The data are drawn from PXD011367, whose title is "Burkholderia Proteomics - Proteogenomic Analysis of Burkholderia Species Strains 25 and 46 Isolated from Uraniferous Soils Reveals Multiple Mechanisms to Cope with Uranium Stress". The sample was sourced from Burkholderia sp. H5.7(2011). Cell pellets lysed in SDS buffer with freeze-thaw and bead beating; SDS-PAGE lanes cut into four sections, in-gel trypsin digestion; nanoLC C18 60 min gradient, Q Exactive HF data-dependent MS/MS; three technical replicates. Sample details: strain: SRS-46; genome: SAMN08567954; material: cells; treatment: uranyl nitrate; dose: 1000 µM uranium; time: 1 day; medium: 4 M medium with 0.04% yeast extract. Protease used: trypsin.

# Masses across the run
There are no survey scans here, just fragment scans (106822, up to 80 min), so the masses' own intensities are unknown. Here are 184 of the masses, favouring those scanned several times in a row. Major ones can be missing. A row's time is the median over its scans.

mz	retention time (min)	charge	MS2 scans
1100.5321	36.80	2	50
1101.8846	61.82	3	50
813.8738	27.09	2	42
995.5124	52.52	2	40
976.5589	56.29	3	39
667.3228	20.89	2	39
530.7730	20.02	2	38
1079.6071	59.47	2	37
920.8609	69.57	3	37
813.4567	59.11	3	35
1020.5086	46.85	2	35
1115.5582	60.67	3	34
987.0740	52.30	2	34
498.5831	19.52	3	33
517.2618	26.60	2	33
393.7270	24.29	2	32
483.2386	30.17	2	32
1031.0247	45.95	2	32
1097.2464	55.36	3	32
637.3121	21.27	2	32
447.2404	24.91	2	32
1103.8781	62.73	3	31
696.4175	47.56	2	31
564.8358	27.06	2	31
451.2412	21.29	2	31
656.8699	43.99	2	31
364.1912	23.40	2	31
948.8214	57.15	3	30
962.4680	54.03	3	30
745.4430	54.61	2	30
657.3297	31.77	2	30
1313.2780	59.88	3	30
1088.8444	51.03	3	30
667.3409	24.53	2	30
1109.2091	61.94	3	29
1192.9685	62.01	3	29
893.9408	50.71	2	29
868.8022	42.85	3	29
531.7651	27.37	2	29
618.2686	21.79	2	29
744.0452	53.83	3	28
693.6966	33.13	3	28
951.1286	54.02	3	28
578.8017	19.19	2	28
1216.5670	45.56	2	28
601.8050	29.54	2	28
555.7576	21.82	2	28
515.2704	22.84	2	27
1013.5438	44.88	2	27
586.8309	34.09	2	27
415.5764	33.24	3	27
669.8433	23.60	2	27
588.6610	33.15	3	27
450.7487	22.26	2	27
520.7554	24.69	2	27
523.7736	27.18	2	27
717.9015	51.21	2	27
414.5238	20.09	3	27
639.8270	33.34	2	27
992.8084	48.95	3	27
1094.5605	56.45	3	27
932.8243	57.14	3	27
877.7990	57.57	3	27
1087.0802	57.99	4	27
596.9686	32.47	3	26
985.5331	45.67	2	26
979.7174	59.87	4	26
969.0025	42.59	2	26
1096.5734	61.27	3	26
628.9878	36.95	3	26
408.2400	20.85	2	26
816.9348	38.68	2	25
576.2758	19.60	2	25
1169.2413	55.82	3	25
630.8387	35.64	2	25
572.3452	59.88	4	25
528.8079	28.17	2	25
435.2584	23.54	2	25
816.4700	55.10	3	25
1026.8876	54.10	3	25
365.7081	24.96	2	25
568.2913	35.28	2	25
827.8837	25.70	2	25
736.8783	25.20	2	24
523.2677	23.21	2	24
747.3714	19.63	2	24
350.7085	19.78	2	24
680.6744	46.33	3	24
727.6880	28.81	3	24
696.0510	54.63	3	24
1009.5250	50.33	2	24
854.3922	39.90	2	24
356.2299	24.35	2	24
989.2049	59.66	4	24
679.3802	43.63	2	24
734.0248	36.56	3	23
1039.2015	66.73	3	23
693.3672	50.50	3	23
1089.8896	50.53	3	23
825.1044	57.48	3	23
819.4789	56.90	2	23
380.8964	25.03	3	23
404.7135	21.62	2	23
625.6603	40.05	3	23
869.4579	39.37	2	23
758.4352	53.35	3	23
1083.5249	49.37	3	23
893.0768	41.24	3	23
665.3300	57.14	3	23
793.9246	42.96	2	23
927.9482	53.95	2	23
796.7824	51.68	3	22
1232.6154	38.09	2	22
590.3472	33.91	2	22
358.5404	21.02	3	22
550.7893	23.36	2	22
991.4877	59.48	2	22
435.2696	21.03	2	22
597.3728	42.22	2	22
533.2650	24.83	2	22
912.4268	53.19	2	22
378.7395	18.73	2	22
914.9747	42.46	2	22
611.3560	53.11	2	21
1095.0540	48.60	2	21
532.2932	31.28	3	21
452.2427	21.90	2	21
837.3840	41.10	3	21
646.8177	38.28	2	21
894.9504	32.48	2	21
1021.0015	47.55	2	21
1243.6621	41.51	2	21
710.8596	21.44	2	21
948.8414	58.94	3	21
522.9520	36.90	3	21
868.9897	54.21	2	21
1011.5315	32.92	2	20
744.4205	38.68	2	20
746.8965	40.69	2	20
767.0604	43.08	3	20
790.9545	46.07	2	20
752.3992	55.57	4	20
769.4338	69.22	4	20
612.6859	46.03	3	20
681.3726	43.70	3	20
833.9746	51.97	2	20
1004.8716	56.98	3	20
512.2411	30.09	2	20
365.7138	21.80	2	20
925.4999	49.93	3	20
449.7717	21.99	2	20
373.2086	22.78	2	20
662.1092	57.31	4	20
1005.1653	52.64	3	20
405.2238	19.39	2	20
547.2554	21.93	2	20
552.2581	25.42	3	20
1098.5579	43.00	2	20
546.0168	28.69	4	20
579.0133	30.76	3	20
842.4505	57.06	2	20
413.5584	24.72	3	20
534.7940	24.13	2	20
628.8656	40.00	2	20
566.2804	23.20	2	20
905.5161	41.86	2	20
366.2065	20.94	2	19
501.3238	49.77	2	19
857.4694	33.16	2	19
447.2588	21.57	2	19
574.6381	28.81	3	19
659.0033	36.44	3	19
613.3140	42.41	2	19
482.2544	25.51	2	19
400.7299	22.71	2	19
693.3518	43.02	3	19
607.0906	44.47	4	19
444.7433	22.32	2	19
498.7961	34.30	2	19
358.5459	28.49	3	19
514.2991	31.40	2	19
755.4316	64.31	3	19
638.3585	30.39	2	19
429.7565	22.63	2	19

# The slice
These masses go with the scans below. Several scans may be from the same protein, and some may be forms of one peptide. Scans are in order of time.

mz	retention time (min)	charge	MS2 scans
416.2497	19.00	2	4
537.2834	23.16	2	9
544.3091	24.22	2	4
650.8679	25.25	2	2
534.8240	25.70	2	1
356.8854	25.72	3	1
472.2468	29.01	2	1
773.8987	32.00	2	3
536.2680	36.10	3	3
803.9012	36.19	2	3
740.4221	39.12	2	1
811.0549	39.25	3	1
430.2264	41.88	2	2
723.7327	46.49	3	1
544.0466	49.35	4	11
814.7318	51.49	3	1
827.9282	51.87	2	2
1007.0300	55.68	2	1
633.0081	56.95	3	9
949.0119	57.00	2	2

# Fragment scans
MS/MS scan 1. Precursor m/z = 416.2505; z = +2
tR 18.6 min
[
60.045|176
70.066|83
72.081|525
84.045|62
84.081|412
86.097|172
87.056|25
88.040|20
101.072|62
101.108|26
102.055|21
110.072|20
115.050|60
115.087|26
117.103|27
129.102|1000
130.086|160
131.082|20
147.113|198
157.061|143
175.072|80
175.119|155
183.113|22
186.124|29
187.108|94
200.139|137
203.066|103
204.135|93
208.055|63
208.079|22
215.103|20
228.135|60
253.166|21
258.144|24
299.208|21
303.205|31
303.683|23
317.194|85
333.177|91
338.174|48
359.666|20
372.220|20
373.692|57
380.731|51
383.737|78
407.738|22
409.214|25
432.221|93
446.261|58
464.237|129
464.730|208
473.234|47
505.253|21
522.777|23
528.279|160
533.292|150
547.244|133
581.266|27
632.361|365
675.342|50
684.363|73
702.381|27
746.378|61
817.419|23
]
Peak labels:
  147.11 y1 +K
  333.18 y3 +GE
  446.26 y4 +I
  533.29 y5 +S
  632.36 y6 +V
  380.73 y7^2+ +K
  200.14 b2 +AK
  299.21 b3 +V
  129.10 y1-H2O
  130.09 y1-NH3
  258.14 y2-H2O
  372.22 y7-NH3^2+
  183.11 b2-NH3
  407.74 p-NH3^2+
  60.05 imm(S)
  72.08 imm(V)
  84.05 imm(E-H2O)
  84.08 imm(K-NH3)
  86.10 imm(L/I)
  101.11 imm(K)
  102.06 imm(E)
Sequence: AKVSIGEK 99%
Protein: Phosphatidylserine decarboxylase proenzyme (psd, A0AAU8UEC8, Burkholderia ubonensis)

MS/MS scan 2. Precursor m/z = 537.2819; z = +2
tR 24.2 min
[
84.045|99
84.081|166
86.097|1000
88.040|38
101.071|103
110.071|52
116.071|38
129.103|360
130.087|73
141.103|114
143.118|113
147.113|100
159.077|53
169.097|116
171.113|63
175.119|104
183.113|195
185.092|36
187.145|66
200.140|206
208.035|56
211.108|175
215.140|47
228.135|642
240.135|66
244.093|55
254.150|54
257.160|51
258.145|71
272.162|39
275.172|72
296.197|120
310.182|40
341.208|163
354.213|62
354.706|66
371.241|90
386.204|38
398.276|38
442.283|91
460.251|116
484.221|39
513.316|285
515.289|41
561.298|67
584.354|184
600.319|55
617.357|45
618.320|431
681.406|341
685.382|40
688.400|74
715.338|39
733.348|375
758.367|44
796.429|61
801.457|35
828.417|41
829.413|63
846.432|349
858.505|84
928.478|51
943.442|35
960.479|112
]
Peak labels:
  147.11 y1 +K
  275.17 y2 +Q
  460.25 y4 +GQ
  561.30 y5 +T
  618.32 y6 +G
  733.35 y7 +D
  846.43 y8 +L
  960.48 y9 +N
  228.14 b2 +LN
  129.10 y1-H2O
  130.09 y1-NH3
  257.16 y2-H2O
  258.15 y2-NH3
  386.20 y3-NH3
  715.34 y7-H2O
  828.42 y8-H2O
  829.41 y8-NH3
  943.44 y9-NH3
  211.11 b2-NH3
  200.14 a2
  159.08 internal GT
  84.05 imm(Q-NH3)
  84.08 imm(K-NH3)
  86.10 imm(L/I)
  88.04 imm(D)
  101.07 imm(Q)
Sequence: LNLDGTGQQK 99%
Protein: Imidazoleglycerol-phosphate dehydratase (hisB, A0AAQ0F755, Burkholderia cepacia)

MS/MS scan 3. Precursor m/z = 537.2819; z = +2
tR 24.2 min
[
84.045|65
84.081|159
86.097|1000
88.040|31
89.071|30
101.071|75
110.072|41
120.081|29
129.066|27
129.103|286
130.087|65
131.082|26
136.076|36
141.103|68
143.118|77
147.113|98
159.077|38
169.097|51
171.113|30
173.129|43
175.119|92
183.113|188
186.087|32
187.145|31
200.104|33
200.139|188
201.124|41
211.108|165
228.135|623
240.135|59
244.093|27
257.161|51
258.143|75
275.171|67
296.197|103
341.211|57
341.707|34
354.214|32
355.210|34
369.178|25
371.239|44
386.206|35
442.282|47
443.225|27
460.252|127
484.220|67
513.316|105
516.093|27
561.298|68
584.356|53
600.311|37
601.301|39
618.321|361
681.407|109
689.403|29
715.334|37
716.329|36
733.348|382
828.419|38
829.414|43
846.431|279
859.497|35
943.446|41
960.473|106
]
The same precursor as scan 2 and at about the same time. Recurring here: that scan's y1, y2, y4, y5, y6, y7, y8 and y9.
Peak labels:
  147.11 y1 +K
  275.17 y2 +Q
  460.25 y4 +GQ
  561.30 y5 +T
  618.32 y6 +G
  733.35 y7 +D
  846.43 y8 +L
  960.47 y9 +N
  228.14 b2 +LN
  129.10 y1-H2O
  130.09 y1-NH3
  257.16 y2-H2O
  258.14 y2-NH3
  386.21 y3-NH3
  443.23 y4-NH3
  600.31 y6-H2O
  601.30 y6-NH3
  715.33 y7-H2O
  716.33 y7-NH3
  828.42 y8-H2O
  943.45 y9-NH3
  211.11 b2-NH3
  200.14 a2
  131.08 internal GT-CO
  159.08 internal GT
  186.09 internal GQ
  84.05 imm(Q-NH3)
  84.08 imm(K-NH3)
  86.10 imm(L/I)
  88.04 imm(D)
  101.07 imm(Q)
Sequence: LNLDGTGQQK 99%
Protein: Imidazoleglycerol-phosphate dehydratase (hisB, A0AAQ0F755, Burkholderia cepacia)

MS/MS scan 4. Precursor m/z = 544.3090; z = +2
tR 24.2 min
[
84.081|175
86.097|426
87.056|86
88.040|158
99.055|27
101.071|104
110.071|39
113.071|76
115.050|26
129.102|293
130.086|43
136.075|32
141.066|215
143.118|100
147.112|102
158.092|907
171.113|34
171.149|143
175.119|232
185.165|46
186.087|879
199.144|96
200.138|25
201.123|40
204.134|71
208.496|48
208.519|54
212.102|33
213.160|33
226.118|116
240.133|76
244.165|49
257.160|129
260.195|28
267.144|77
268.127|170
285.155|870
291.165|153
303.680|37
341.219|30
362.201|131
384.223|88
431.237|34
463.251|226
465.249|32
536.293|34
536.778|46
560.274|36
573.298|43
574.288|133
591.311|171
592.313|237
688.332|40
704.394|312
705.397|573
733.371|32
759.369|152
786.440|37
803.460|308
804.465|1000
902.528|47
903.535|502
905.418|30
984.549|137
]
Peak labels:
  147.11 y1 +K
  204.13 y2 +G
  291.17 y3 +S
  362.20 y4 +A
  463.25 y5 +T
  591.31 y6 +Q
  704.39 y7 +I
  803.46 y8 +V
  902.53 y9 +V
  186.09 b2 +NA
  285.16 b3 +V
  384.22 b4 +V
  129.10 y1-H2O
  130.09 y1-NH3
  573.30 y6-H2O
  786.44 y8-NH3
  267.14 b3-H2O
  268.13 b3-NH3
  87.06 a1
  158.09 a2
  257.16 a3
  143.12 internal AV-CO
  171.11 internal AV
  171.15 internal VV-CO
  185.17 internal VI-CO
  199.14 internal VV
  213.16 internal VI
  341.22 internal VIQ
  84.08 imm(K-NH3)
  86.10 imm(L/I)
  101.07 imm(Q)
Sequence: NAVVIQTASGK 99%
Protein: Phosphatidylserine decarboxylase proenzyme (psd, A0AAU8UEC8, Burkholderia ubonensis)

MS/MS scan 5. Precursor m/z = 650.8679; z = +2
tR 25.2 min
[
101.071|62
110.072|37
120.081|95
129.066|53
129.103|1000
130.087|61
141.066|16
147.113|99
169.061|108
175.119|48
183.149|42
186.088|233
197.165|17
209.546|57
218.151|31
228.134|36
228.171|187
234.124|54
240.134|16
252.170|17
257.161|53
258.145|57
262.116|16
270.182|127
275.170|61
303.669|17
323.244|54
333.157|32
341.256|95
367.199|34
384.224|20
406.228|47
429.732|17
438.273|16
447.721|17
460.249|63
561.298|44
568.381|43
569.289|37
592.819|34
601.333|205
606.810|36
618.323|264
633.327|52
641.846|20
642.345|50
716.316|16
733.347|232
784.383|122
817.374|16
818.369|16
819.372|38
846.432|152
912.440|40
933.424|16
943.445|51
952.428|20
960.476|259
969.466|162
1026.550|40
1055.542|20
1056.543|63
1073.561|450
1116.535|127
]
Compared with scan 2, this peptide measures about 227.17 Da heavier. The peaks in common include that scan's y1, y2, y4, y5, y6, y7, y8 and y9.
Peak labels:
  147.11 y1 +K
  275.17 y2 +Q
  460.25 y4 +GQ
  561.30 y5 +T
  618.32 y6 +G
  733.35 y7 +D
  846.43 y8 +L
  960.48 y9 +N
  1073.56 y10 +L
  601.33 y11^2+ +K
  228.17 b2 +VK
  341.26 b3 +L
  568.38 b5 +NL
  1026.55 b10
  129.10 y1-H2O
  130.09 y1-NH3
  257.16 y2-H2O
  258.15 y2-NH3
  716.32 y7-NH3
  943.45 y9-NH3
  1055.54 y10-H2O
  1056.54 y10-NH3
  592.82 y11-NH3^2+
  323.24 b3-H2O
  438.27 b4-NH3
  569.29 b11-NH3^2+
  642.35 p-NH3^2+
  228.13 internal LN
  101.07 imm(Q)
Sequence: VKLNLDGTGQQK 99%
Protein: Imidazoleglycerol-phosphate dehydratase (hisB, A0AAQ0F755, Burkholderia cepacia)
Likely co-fragmented peptide: GQFGQTNYSTAK, charge 2, m/z 651.31; its peaks: b2 186.09, y2 218.15, b3 333.16, y4 406.23, y7 784.38, y8 912.44, y9 969.47, y10 1116.54

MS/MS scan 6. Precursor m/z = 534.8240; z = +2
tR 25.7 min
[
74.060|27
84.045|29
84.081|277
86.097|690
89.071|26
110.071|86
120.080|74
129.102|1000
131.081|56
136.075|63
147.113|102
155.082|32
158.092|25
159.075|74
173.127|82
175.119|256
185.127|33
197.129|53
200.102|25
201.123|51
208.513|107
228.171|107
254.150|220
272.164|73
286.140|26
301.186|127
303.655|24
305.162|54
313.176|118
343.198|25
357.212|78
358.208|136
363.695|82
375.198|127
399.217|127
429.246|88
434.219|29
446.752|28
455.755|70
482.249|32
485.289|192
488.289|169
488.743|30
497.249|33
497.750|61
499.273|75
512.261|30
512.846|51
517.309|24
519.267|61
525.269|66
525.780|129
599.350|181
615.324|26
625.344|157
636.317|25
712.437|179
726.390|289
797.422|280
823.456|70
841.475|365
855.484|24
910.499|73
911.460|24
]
Peak labels:
  147.11 y1 +K
  301.19 y3 +PG
  358.21 y4 +G
  429.25 y5 +A
  599.35 y7 +GL
  712.44 y8 +L
  841.48 y9 +E
  485.29 y10^2+ +K
  228.17 b2 +VK
  357.21 b3 +E
  129.10 y1-H2O
  84.05 imm(E-H2O)
  84.08 imm(K-NH3)
  86.10 imm(L/I)
Sequence: VKELGLAGPGK 99%
Protein: Thioredoxin-like [2Fe-2S] ferredoxin family protein (DM43_5710, A0AA88Z5K2, Burkholderia cepacia)
Likely co-fragmented peptide: ASLATHIAER, charge 2, m/z 534.79; its peaks: b2 159.08, y1 175.12, b4 343.20, y3 375.20, y5 625.34, y6 726.39, y7 797.42

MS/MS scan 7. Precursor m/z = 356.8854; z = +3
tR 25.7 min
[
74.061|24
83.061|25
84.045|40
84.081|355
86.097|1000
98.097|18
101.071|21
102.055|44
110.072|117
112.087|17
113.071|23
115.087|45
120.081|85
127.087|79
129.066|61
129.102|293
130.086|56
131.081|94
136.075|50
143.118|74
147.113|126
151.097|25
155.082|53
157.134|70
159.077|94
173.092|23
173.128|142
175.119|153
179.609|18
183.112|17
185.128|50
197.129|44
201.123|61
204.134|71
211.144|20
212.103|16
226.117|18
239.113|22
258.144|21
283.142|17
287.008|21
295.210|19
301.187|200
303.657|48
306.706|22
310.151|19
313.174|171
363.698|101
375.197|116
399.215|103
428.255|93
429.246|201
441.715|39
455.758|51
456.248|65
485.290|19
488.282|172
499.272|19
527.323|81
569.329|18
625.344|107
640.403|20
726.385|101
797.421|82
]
The same neutral mass as scan 6, at another charge and at about the same time. Recurring here: scan 6's y1, y3, y5 and y10^2+.
Peak labels:
  147.11 y1 +K
  74.06 y1^2+
  204.13 y2 +G
  301.19 y3 +P
  151.10 y3^2+
  179.61 y4^2+ +G
  429.25 y5 +A
  485.29 y10^2+
  527.32 b5
  640.40 b6 +L
  129.10 y1-H2O
  130.09 y1-NH3
  211.14 b2-NH3
  212.10 internal GPG
  226.12 internal AGP
  283.14 internal AGPG
  84.05 imm(E-H2O)
  84.08 imm(K-NH3)
  86.10 imm(L/I)
  102.06 imm(E)
Sequence: VKELGLAGPGK 99%
Protein: Thioredoxin-like [2Fe-2S] ferredoxin family protein (DM43_5710, A0AA88Z5K2, Burkholderia cepacia)
Likely co-fragmented peptide: ASLATHIAER, charge 3, m/z 356.86; its peaks: b2 159.08, y1 175.12, y3 375.20, y4 488.28, y5 625.34, y6 726.39, y7 797.42

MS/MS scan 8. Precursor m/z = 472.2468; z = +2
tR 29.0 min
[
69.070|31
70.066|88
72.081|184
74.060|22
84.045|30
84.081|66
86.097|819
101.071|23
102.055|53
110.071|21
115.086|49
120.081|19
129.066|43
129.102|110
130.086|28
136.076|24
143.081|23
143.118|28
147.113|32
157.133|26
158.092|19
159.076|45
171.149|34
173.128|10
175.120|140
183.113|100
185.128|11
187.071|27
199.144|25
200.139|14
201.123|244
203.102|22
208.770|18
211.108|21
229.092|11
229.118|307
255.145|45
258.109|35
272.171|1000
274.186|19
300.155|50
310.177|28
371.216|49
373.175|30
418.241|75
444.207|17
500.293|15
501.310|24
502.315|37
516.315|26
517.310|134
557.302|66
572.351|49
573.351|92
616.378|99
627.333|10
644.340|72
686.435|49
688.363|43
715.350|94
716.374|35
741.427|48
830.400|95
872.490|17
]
Peak labels:
  175.12 y1 +R
  272.17 y2 +P
  500.29 y4 +LD
  644.34 y6 +SG
  830.40 y8 +DA
  229.12 b2 +ID
  300.16 b3 +A
  444.21 b5 +SG
  557.30 b6 +L
  158.09 y1-NH3
  255.15 y2-NH3
  211.11 b2-H2O
  201.12 a2
  159.08 internal AS
  187.07 internal DA
  70.07 imm(P)
  86.10 imm(L/I)
Sequence: IDASGLDPR 99%
Protein: Glycerate kinase (WJ35_02420, A0A108CHL5, Burkholderia ubonensis)

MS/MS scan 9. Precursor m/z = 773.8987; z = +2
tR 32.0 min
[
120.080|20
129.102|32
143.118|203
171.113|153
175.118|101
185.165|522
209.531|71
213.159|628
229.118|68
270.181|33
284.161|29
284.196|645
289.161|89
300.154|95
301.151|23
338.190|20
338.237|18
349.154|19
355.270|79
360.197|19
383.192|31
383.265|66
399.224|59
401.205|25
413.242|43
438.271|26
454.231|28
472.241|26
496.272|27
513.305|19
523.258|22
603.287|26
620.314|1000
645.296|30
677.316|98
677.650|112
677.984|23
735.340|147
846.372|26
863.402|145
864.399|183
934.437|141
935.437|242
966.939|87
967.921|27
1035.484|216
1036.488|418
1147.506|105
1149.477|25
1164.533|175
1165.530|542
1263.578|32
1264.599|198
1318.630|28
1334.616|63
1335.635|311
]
Peak labels:
  175.12 y1 +R
  289.16 y2 +N
  360.20 y3 +A
  523.26 y4 +Y
  620.31 y5 +P
  735.34 y6 +D
  863.40 y7 +Q
  934.44 y8 +A
  1035.48 y9 +T
  1164.53 y10 +E
  213.16 b2 +IV
  284.20 b3 +A
  383.27 b4 +V
  603.29 y5-NH3
  846.37 y7-NH3
  1147.51 y10-NH3
  185.17 a2
  355.27 a4
  143.12 internal VA-CO
  171.11 internal VA
  229.12 internal VE
  270.18 internal VAV
  300.15 internal AVE
  301.15 internal TAQ
  399.22 internal VAVE
  401.21 internal AVET
Sequence: IVAVETAQDPYANR 99%
Protein: Phosphatidylserine decarboxylase proenzyme (psd, A0AAU8UEC8, Burkholderia ubonensis)

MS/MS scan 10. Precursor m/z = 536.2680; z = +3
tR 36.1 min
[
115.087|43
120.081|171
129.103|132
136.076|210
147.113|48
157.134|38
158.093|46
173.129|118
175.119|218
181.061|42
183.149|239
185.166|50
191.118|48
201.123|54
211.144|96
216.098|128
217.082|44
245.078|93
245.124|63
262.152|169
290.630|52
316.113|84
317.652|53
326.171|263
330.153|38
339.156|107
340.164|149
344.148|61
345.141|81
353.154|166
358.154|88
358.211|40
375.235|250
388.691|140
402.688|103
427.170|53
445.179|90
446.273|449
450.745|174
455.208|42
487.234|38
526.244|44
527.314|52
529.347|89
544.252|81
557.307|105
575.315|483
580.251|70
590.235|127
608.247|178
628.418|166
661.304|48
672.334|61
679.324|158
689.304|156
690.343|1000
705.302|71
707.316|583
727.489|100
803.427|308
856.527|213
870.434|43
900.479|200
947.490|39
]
Peak labels:
  175.12 y1 +R
  262.15 y2 +S
  375.24 y3 +L
  446.27 y4 +A
  575.32 y5 +E
  690.34 y6 +D
  803.43 y7 +L
  900.48 y8 +P
  450.75 y8^2+
  358.15 b3 +YGH
  445.18 b4 +S
  608.25 b5 +Y
  707.32 b6 +V
  402.69 b7^2+ +P
  158.09 y1-NH3
  245.12 y2-NH3
  358.21 y3-NH3
  557.31 y5-H2O
  672.33 y6-H2O
  427.17 b4-H2O
  590.24 b5-H2O
  689.30 b6-H2O
  580.25 a5
  679.32 a6
  173.13 internal LS-CO
  183.15 internal PL-CO
  201.12 internal LS
  211.14 internal PL
  217.08 internal DE-CO
  245.08 internal DE
  316.11 internal DEA
  326.17 internal PLD
  487.23 internal HSYV
  136.08 imm(Y)
Sequence: YGHSYVPLDEALSR 99%
Protein: Imidazoleglycerol-phosphate dehydratase (hisB, A0AAQ0F755, Burkholderia cepacia)

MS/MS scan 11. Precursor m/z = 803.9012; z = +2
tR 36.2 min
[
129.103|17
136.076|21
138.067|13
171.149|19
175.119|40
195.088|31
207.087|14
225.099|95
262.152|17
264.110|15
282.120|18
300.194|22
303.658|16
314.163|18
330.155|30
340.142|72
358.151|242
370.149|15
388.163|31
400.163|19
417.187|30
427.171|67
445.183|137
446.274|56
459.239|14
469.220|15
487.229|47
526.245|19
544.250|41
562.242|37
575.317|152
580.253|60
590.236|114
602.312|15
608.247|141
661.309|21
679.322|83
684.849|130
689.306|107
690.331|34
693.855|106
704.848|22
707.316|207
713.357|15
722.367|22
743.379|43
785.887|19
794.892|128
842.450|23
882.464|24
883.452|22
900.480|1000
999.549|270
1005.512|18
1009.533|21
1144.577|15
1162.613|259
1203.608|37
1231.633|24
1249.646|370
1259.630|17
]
Same neutral mass as scan 10, in a different charge state and at about the same time. The peaks in common include that scan's b4, b5, b6, y1, y2, y4, y5 and y8.
Peak labels:
  175.12 y1 +R
  262.15 y2 +S
  446.27 y4 +AL
  575.32 y5 +E
  900.48 y8 +PLD
  999.55 y9 +V
  1162.61 y10 +Y
  1249.65 y11 +S
  693.86 y12^2+ +H
  722.37 y13^2+ +G
  358.15 b3 +YGH
  445.18 b4 +S
  608.25 b5 +Y
  707.32 b6 +V
  882.46 y8-H2O
  883.45 y8-NH3
  1231.63 y11-H2O
  684.85 y12-H2O^2+
  713.36 y13-H2O^2+
  340.14 b3-H2O
  427.17 b4-H2O
  590.24 b5-H2O
  689.31 b6-H2O
  330.16 a3
  417.19 a4
  580.25 a5
  679.32 a6
  794.89 p-H2O^2+
  195.09 internal GH
  207.09 internal HS-H2O
  225.10 internal HS
  264.11 internal GHS-H2O
  282.12 internal GHS
  370.15 internal HSY-H2O
  388.16 internal HSY
  487.23 internal HSYV
  136.08 imm(Y)
Sequence: YGHSYVPLDEALSR 99%
Protein: Imidazoleglycerol-phosphate dehydratase (hisB, A0AAQ0F755, Burkholderia cepacia)

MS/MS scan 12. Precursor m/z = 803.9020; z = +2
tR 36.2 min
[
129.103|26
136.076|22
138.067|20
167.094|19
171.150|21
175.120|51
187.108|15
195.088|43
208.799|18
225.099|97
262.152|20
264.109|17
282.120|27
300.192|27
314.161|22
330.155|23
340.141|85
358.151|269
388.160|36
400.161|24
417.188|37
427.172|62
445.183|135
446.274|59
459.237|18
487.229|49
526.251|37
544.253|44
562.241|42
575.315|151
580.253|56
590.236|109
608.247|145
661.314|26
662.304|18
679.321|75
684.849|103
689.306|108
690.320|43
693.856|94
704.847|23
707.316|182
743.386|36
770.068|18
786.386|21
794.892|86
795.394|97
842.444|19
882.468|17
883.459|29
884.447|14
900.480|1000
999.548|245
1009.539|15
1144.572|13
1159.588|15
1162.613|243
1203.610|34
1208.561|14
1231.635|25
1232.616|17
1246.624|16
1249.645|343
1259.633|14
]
Same precursor as scan 11 and at about the same time. Shared peaks include that scan's y2, y4, y5, y8, y9, y10, y11 and y12^2+.
Peak labels:
  175.12 y1 +R
  262.15 y2 +S
  446.27 y4 +AL
  575.32 y5 +E
  900.48 y8 +PLD
  999.55 y9 +V
  1162.61 y10 +Y
  1249.65 y11 +S
  693.86 y12^2+ +H
  358.15 b3 +YGH
  445.18 b4 +S
  608.25 b5 +Y
  707.32 b6 +V
  882.47 y8-H2O
  883.46 y8-NH3
  1231.64 y11-H2O
  1232.62 y11-NH3
  684.85 y12-H2O^2+
  340.14 b3-H2O
  427.17 b4-H2O
  590.24 b5-H2O
  689.31 b6-H2O
  330.16 a3
  417.19 a4
  580.25 a5
  679.32 a6
  794.89 p-H2O^2+
  167.09 internal GH-CO
  195.09 internal GH
  225.10 internal HS
  264.11 internal GHS-H2O
  282.12 internal GHS
  388.16 internal HSY
  487.23 internal HSYV
  526.25 internal PLDEA
  136.08 imm(Y)
  795.39 p-H2O^2+ iso1
Sequence: YGHSYVPLDEALSR 99%
Protein: Imidazoleglycerol-phosphate dehydratase (hisB, A0AAQ0F755, Burkholderia cepacia)

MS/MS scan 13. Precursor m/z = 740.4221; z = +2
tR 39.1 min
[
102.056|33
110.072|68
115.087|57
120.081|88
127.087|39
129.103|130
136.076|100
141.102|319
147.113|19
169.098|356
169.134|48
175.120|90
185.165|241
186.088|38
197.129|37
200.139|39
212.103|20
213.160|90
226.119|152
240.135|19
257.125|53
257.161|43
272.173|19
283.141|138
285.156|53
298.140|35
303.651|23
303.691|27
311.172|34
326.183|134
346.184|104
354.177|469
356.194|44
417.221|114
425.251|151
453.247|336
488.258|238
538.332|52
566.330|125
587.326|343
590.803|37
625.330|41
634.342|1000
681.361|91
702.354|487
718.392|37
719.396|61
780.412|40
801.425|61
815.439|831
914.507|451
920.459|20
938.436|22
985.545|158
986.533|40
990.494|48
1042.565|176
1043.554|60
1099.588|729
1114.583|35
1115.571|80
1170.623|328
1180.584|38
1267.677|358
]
Peak labels:
  175.12 y1 +R
  346.18 y4 +GGG
  417.22 y5 +A
  488.26 y6 +A
  587.33 y7 +V
  702.35 y8 +D
  815.44 y9 +L
  914.51 y10 +V
  985.55 y11 +A
  1042.57 y12 +G
  1099.59 y13 +G
  1170.62 y14 +A
  1267.68 y15 +P
  634.34 y15^2+
  213.16 b2 +LV
  566.33 b7
  185.17 a2
  538.33 a7
  141.10 internal PA-CO
  169.10 internal PA
  169.13 internal VP-CO
  186.09 internal AGG
  197.13 internal VP
  226.12 internal PAG
  257.13 internal AGGA
  283.14 internal PAGG
  285.16 internal GGAV
  354.18 internal PAGGA
  453.25 internal PAGGAV
Sequence: LVPAGGAVLDVAAGGGR 99%
Protein: Class I SAM-dependent methyltransferase (CO711_02530, A0ABM6NNP0, Burkholderia cepacia)

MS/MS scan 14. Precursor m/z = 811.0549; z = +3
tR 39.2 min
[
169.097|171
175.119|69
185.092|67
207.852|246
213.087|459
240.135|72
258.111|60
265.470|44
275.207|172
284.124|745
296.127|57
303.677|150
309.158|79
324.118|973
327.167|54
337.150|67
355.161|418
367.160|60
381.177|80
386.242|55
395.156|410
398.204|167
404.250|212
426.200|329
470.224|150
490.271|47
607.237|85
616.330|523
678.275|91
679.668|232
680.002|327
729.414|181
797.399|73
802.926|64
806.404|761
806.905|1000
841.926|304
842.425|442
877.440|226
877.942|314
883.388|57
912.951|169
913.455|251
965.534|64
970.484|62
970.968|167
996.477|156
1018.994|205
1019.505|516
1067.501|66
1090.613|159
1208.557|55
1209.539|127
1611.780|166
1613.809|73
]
Peak labels: none made
Sequence: unidentified

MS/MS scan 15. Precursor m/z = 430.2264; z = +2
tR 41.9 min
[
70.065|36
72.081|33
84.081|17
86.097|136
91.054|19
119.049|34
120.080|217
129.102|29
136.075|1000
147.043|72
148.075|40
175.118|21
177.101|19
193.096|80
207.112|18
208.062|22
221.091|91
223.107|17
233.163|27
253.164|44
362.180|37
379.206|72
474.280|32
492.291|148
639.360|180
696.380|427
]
Peak labels:
  223.11 y2 +FG
  379.21 y3 +R
  492.29 y4 +I
  639.36 y5 +F
  696.38 y6 +G
  221.09 b2 +YG
  362.18 y3-NH3
  474.28 y4-H2O
  193.10 a2
  86.10 imm(L/I)
  120.08 imm(F)
  136.08 imm(Y)
Sequence: YGFIRFG 99%
Protein: Phosphatidylserine decarboxylase proenzyme (psd, A0AAU8UEC8, Burkholderia ubonensis)

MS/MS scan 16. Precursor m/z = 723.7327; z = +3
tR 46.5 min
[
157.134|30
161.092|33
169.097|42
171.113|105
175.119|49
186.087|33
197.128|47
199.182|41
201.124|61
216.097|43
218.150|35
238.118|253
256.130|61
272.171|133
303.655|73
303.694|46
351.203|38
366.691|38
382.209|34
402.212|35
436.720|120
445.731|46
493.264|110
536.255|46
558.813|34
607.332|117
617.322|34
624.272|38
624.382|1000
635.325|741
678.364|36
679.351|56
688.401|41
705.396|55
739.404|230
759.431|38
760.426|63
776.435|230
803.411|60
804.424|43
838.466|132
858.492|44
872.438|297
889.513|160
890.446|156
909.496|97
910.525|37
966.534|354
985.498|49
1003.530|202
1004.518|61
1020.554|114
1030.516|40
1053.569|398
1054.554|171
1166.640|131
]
Peak labels:
  175.12 y1 +R
  272.17 y2 +P
  624.38 y6
  739.40 y7 +D
  838.47 y8 +V
  966.53 y10 +GA
  1053.57 y11 +S
  1166.64 y12 +L
  536.26 b6
  635.33 b7 +V
  366.69 b8^2+ +P
  803.41 b9 +A
  402.21 b9^2+
  890.45 b10 +S
  445.73 b10^2+
  1003.53 b11 +L
  558.81 b12^2+ +L
  617.32 b7-H2O
  872.44 b10-H2O
  436.72 b10-H2O^2+
  493.26 b11-H2O^2+
  607.33 a7
  169.10 internal PA
  197.13 internal VP
  201.12 internal SL
  216.10 internal SGA
  238.12 internal PAS-H2O
  256.13 internal PAS
Sequence: HAQAAGVPASLLSGAVDPAALPR 99%
Protein: Glycerate kinase (WJ35_02420, A0A108CHL5, Burkholderia ubonensis)
Likely co-fragmented peptide: LGANAMLAVSMAVAK, charge 2, m/z 723.89; its peaks: b2 171.11, y2 218.15, y7 705.40, y8 776.44, y9 889.51, y10 1020.55

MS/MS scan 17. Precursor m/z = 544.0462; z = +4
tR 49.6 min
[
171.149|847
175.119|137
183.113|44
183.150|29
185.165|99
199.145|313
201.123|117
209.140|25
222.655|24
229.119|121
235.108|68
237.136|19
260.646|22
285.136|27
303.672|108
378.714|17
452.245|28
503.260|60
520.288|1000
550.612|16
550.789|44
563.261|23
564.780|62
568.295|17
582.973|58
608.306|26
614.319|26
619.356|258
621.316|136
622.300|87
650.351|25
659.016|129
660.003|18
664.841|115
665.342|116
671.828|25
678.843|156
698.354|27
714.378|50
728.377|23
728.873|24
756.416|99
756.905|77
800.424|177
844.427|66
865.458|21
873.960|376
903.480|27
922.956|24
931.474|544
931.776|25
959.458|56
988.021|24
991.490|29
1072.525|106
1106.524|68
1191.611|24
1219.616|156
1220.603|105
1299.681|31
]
Peak labels:
  175.12 y1 +R
  520.29 y4 +PFT
  260.65 y4^2+
  619.36 y5 +V
  756.42 y6 +H
  378.71 y6^2+
  903.48 y7 +F
  452.25 y7^2+
  1299.68 y11
  650.35 y11^2+
  756.91 y13^2+ +GR
  800.42 y14^2+ +S
  873.96 y15^2+ +F
  582.97 y15^3+
  931.47 y16^2+ +D
  621.32 y16^3+
  988.02 y17^2+ +I
  659.02 y17^3+
  199.15 b2 +VV
  503.26 y4-NH3
  865.46 y15-NH3^2+
  922.96 y16-NH3^2+
  171.15 a2
  201.12 internal ID-CO
  209.14 internal HV-CO
  229.12 internal ID
  235.11 internal FS
  237.14 internal HV
  285.14 internal FH
Sequence: VVIDFSGRPGLEFHVPFTR 99%
Protein: Imidazoleglycerol-phosphate dehydratase (hisB, A0AAQ0F755, Burkholderia cepacia)

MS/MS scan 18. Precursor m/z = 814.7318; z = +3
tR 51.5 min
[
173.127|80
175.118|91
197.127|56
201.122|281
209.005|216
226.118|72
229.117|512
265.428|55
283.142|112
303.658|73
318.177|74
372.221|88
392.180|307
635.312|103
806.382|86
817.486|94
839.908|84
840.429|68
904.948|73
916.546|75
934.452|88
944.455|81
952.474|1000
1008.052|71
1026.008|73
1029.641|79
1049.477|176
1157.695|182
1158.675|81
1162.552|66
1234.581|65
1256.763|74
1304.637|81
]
Peak labels:
  175.12 y1 +R
  934.45 y8
  1049.48 y9 +D
  1304.64 y12 +AAI
  952.47 y18^2+
  1026.01 y19^2+ +F
  229.12 b2 +VE
  392.18 b3 +Y
  201.12 a2
  226.12 internal PGA
Sequence: VEYFPGAFLNAAIDKASTENER 90%
Protein: Phosphatidylserine decarboxylase proenzyme (psd, A0AAU8UEC8, Burkholderia ubonensis)

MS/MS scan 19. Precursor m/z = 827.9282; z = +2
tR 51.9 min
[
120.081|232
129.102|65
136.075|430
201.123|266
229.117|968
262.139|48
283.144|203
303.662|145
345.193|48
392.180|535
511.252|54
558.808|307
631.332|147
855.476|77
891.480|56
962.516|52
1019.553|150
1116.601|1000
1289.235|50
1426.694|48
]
Against scan 18, this peptide measures about 787.33 Da lighter. Shared peaks include scan 18's b2 and b3. Shifted by that mass, divided by the ion's charge: that scan's y9 to 262.14 (y2 here), y18^2+ to 558.81 (y11^2+ here).
Peak labels:
  262.14 y2 +DK
  631.33 y6
  891.48 y8 +FL
  962.52 y9 +A
  1019.55 y10 +G
  1116.60 y11 +P
  558.81 y11^2+
  229.12 b2 +VE
  392.18 b3 +Y
  129.10 y1-H2O
  201.12 a2
  120.08 imm(F)
  136.08 imm(Y)
Sequence: VEYFPGAFLNAAIDK 99%
Protein: Phosphatidylserine decarboxylase proenzyme (psd, A0AAU8UEC8, Burkholderia ubonensis)

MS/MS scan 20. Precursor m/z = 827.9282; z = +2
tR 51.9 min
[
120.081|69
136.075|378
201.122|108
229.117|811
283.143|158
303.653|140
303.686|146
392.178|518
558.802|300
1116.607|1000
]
The same precursor as scan 19 and at about the same time. Recurring here: that scan's b2, b3, y11 and y11^2+.
Peak labels:
  1116.61 y11
  558.80 y11^2+
  229.12 b2 +VE
  392.18 b3 +Y
  201.12 a2
  120.08 imm(F)
  136.08 imm(Y)
Sequence: VEYFPGAFLNAAIDK 60%
Protein: Phosphatidylserine decarboxylase proenzyme (psd, A0AAU8UEC8, Burkholderia ubonensis), if the peptide is right

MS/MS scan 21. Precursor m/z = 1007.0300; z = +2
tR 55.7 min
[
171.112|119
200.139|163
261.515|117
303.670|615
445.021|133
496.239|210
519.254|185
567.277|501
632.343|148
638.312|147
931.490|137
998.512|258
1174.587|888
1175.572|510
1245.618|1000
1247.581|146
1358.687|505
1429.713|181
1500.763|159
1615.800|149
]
Peak labels:
  519.25 y5
  632.34 y6 +I
  931.49 y8 +WL
  1174.59 y11 +GAD
  1245.62 y12 +A
  1358.69 y13 +L
  1500.76 y15 +AA
  1615.80 y16 +D
  496.24 b5-NH3
  567.28 b6-NH3
  638.31 b7-NH3
  200.14 a2
  998.51 p-NH3^2+
  171.11 internal GL
Sequence: QVGLDAALAGADWLITGEGR 90%
Protein: Glycerate kinase (WJ35_02420, A0A108CHL5, Burkholderia ubonensis)

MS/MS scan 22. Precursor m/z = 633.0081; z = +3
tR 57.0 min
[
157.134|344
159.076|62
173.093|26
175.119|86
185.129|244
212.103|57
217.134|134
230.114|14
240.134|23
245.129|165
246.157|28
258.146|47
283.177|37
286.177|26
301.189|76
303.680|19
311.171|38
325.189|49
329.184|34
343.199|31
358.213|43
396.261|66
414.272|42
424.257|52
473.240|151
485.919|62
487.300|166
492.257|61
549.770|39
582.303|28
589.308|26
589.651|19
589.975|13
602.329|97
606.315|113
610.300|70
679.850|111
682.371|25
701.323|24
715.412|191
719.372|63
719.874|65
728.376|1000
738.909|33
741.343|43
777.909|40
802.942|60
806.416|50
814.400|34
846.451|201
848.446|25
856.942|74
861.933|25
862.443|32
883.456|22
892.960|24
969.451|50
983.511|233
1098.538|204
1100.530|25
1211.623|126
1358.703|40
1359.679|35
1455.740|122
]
Peak labels:
  175.12 y1 +R
  246.16 y2 +A
  487.30 y4 +QI
  602.33 y5 +D
  715.41 y6 +L
  358.21 y6^2+
  846.45 y7 +M
  983.51 y8 +H
  492.26 y8^2+
  1098.54 y9 +D
  549.77 y9^2+
  1211.62 y10 +L
  606.32 y10^2+
  1358.70 y11 +F
  679.85 y11^2+
  1455.74 y12 +P
  728.38 y12^2+
  777.91 y13^2+ +V
  806.42 y14^2+ +G
  856.94 y15^2+ +T
  185.13 b2 +LA
  286.18 b3 +T
  343.20 b4 +G
  719.37 y12-H2O^2+
  883.46 y16-H2O^2+
  325.19 b4-H2O
  424.26 b5-H2O
  157.13 a2
  159.08 internal TG
  173.09 internal AT
  212.10 internal ATG-H2O
  217.13 internal PF-CO
  230.11 internal ATG
  240.13 internal TGV-H2O
  245.13 internal PF
  258.15 internal TGV
  329.18 internal ATGV
  473.24 internal PFLD
  610.30 internal PFLDH
  741.34 internal PFLDHM
  719.87 y12-H2O^2+ iso1
Sequence: LATGVPFLDHMLDQIAR 99%
Protein: Imidazoleglycerol-phosphate dehydratase (hisB, A0AAQ0F755, Burkholderia cepacia)

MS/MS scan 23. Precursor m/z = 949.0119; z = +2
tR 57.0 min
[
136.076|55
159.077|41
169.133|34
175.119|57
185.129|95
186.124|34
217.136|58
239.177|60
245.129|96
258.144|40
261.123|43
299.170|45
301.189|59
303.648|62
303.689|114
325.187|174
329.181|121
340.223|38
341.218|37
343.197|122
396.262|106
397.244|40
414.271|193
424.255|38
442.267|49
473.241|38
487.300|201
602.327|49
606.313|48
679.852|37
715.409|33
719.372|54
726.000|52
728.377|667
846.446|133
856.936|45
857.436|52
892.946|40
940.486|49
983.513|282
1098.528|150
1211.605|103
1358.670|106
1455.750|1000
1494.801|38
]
Same neutral mass as scan 22, at another charge and at about the same time. Shared peaks include that scan's y8, y9, y10, y10^2+, y11^2+, y12, y12^2+ and y15^2+.
Peak labels:
  175.12 y1 +R
  487.30 y4 +QIA
  602.33 y5 +D
  715.41 y6 +L
  846.45 y7 +M
  983.51 y8 +H
  1098.53 y9 +D
  1211.61 y10 +L
  606.31 y10^2+
  1358.67 y11 +F
  679.85 y11^2+
  1455.75 y12 +P
  728.38 y12^2+
  856.94 y15^2+ +TGV
  185.13 b2 +LA
  343.20 b4 +TG
  442.27 b5 +V
  719.37 y12-H2O^2+
  325.19 b4-H2O
  424.26 b5-H2O
  414.27 a5
  940.49 p-NH3^2+
  159.08 internal TG
  217.14 internal PF-CO
  245.13 internal PF
  258.14 internal TGV
  329.18 internal ATGV
  473.24 internal PFLD
  857.44 y15^2+ iso1
Sequence: LATGVPFLDHMLDQIAR 99%
Protein: Imidazoleglycerol-phosphate dehydratase (hisB, A0AAQ0F755, Burkholderia cepacia)

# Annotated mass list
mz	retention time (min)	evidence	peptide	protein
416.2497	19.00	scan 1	AKVSIGEK	psd
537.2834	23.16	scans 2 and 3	LNLDGTGQQK	hisB
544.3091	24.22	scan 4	NAVVIQTASGK	psd
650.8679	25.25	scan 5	VKLNLDGTGQQK	hisB
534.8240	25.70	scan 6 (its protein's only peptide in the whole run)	VKELGLAGPGK	Thioredoxin-like [2Fe-2S] ferredoxin family protein (A0AA88Z5K2) (rests on one peptide)
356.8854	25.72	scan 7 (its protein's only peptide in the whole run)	VKELGLAGPGK	Thioredoxin-like [2Fe-2S] ferredoxin family protein (A0AA88Z5K2) (rests on one peptide)
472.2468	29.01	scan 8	IDASGLDPR	Glycerate kinase (A0A108CHL5)
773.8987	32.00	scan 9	IVAVETAQDPYANR	psd
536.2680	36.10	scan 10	YGHSYVPLDEALSR	hisB
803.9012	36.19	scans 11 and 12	YGHSYVPLDEALSR	hisB
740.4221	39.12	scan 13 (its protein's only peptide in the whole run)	LVPAGGAVLDVAAGGGR	Class I SAM-dependent methyltransferase (A0ABM6NNP0) (rests on one peptide)
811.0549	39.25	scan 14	unassigned	-
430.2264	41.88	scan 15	YGFIRFG	psd
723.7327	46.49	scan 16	HAQAAGVPASLLSGAVDPAALPR	Glycerate kinase (A0A108CHL5)
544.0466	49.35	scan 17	VVIDFSGRPGLEFHVPFTR	hisB
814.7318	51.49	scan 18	VEYFPGAFLNAAIDKASTENER	psd
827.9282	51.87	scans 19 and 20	VEYFPGAFLNAAIDK	psd
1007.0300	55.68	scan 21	QVGLDAALAGADWLITGEGR	Glycerate kinase (A0A108CHL5)
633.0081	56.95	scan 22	LATGVPFLDHMLDQIAR	hisB
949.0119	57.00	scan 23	LATGVPFLDHMLDQIAR	hisB

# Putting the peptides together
- Scans 1, 4, 9, 15, 18 and 19: 6 peptides of Phosphatidylserine decarboxylase proenzyme (psd, A0AAU8UEC8, Burkholderia ubonensis). These scans cover residues 71-84, 112-144, 175-181 and 194-201 of its 214 residues. Scan 20 may belong here too.
- Scans 2, 3, 5, 10, 11, 12, 17, 22 and 23: 5 peptides of Imidazoleglycerol-phosphate dehydratase (hisB, A0AAQ0F755, Burkholderia cepacia). These scans cover residues 17-45 and 91-123 of its 195 residues.
- Scans 8, 16 and 21: 3 peptides of Glycerate kinase (WJ35_02420, A0A108CHL5, Burkholderia ubonensis). These scans cover residues 183-191, 283-302 and 319-341 of its 385 residues.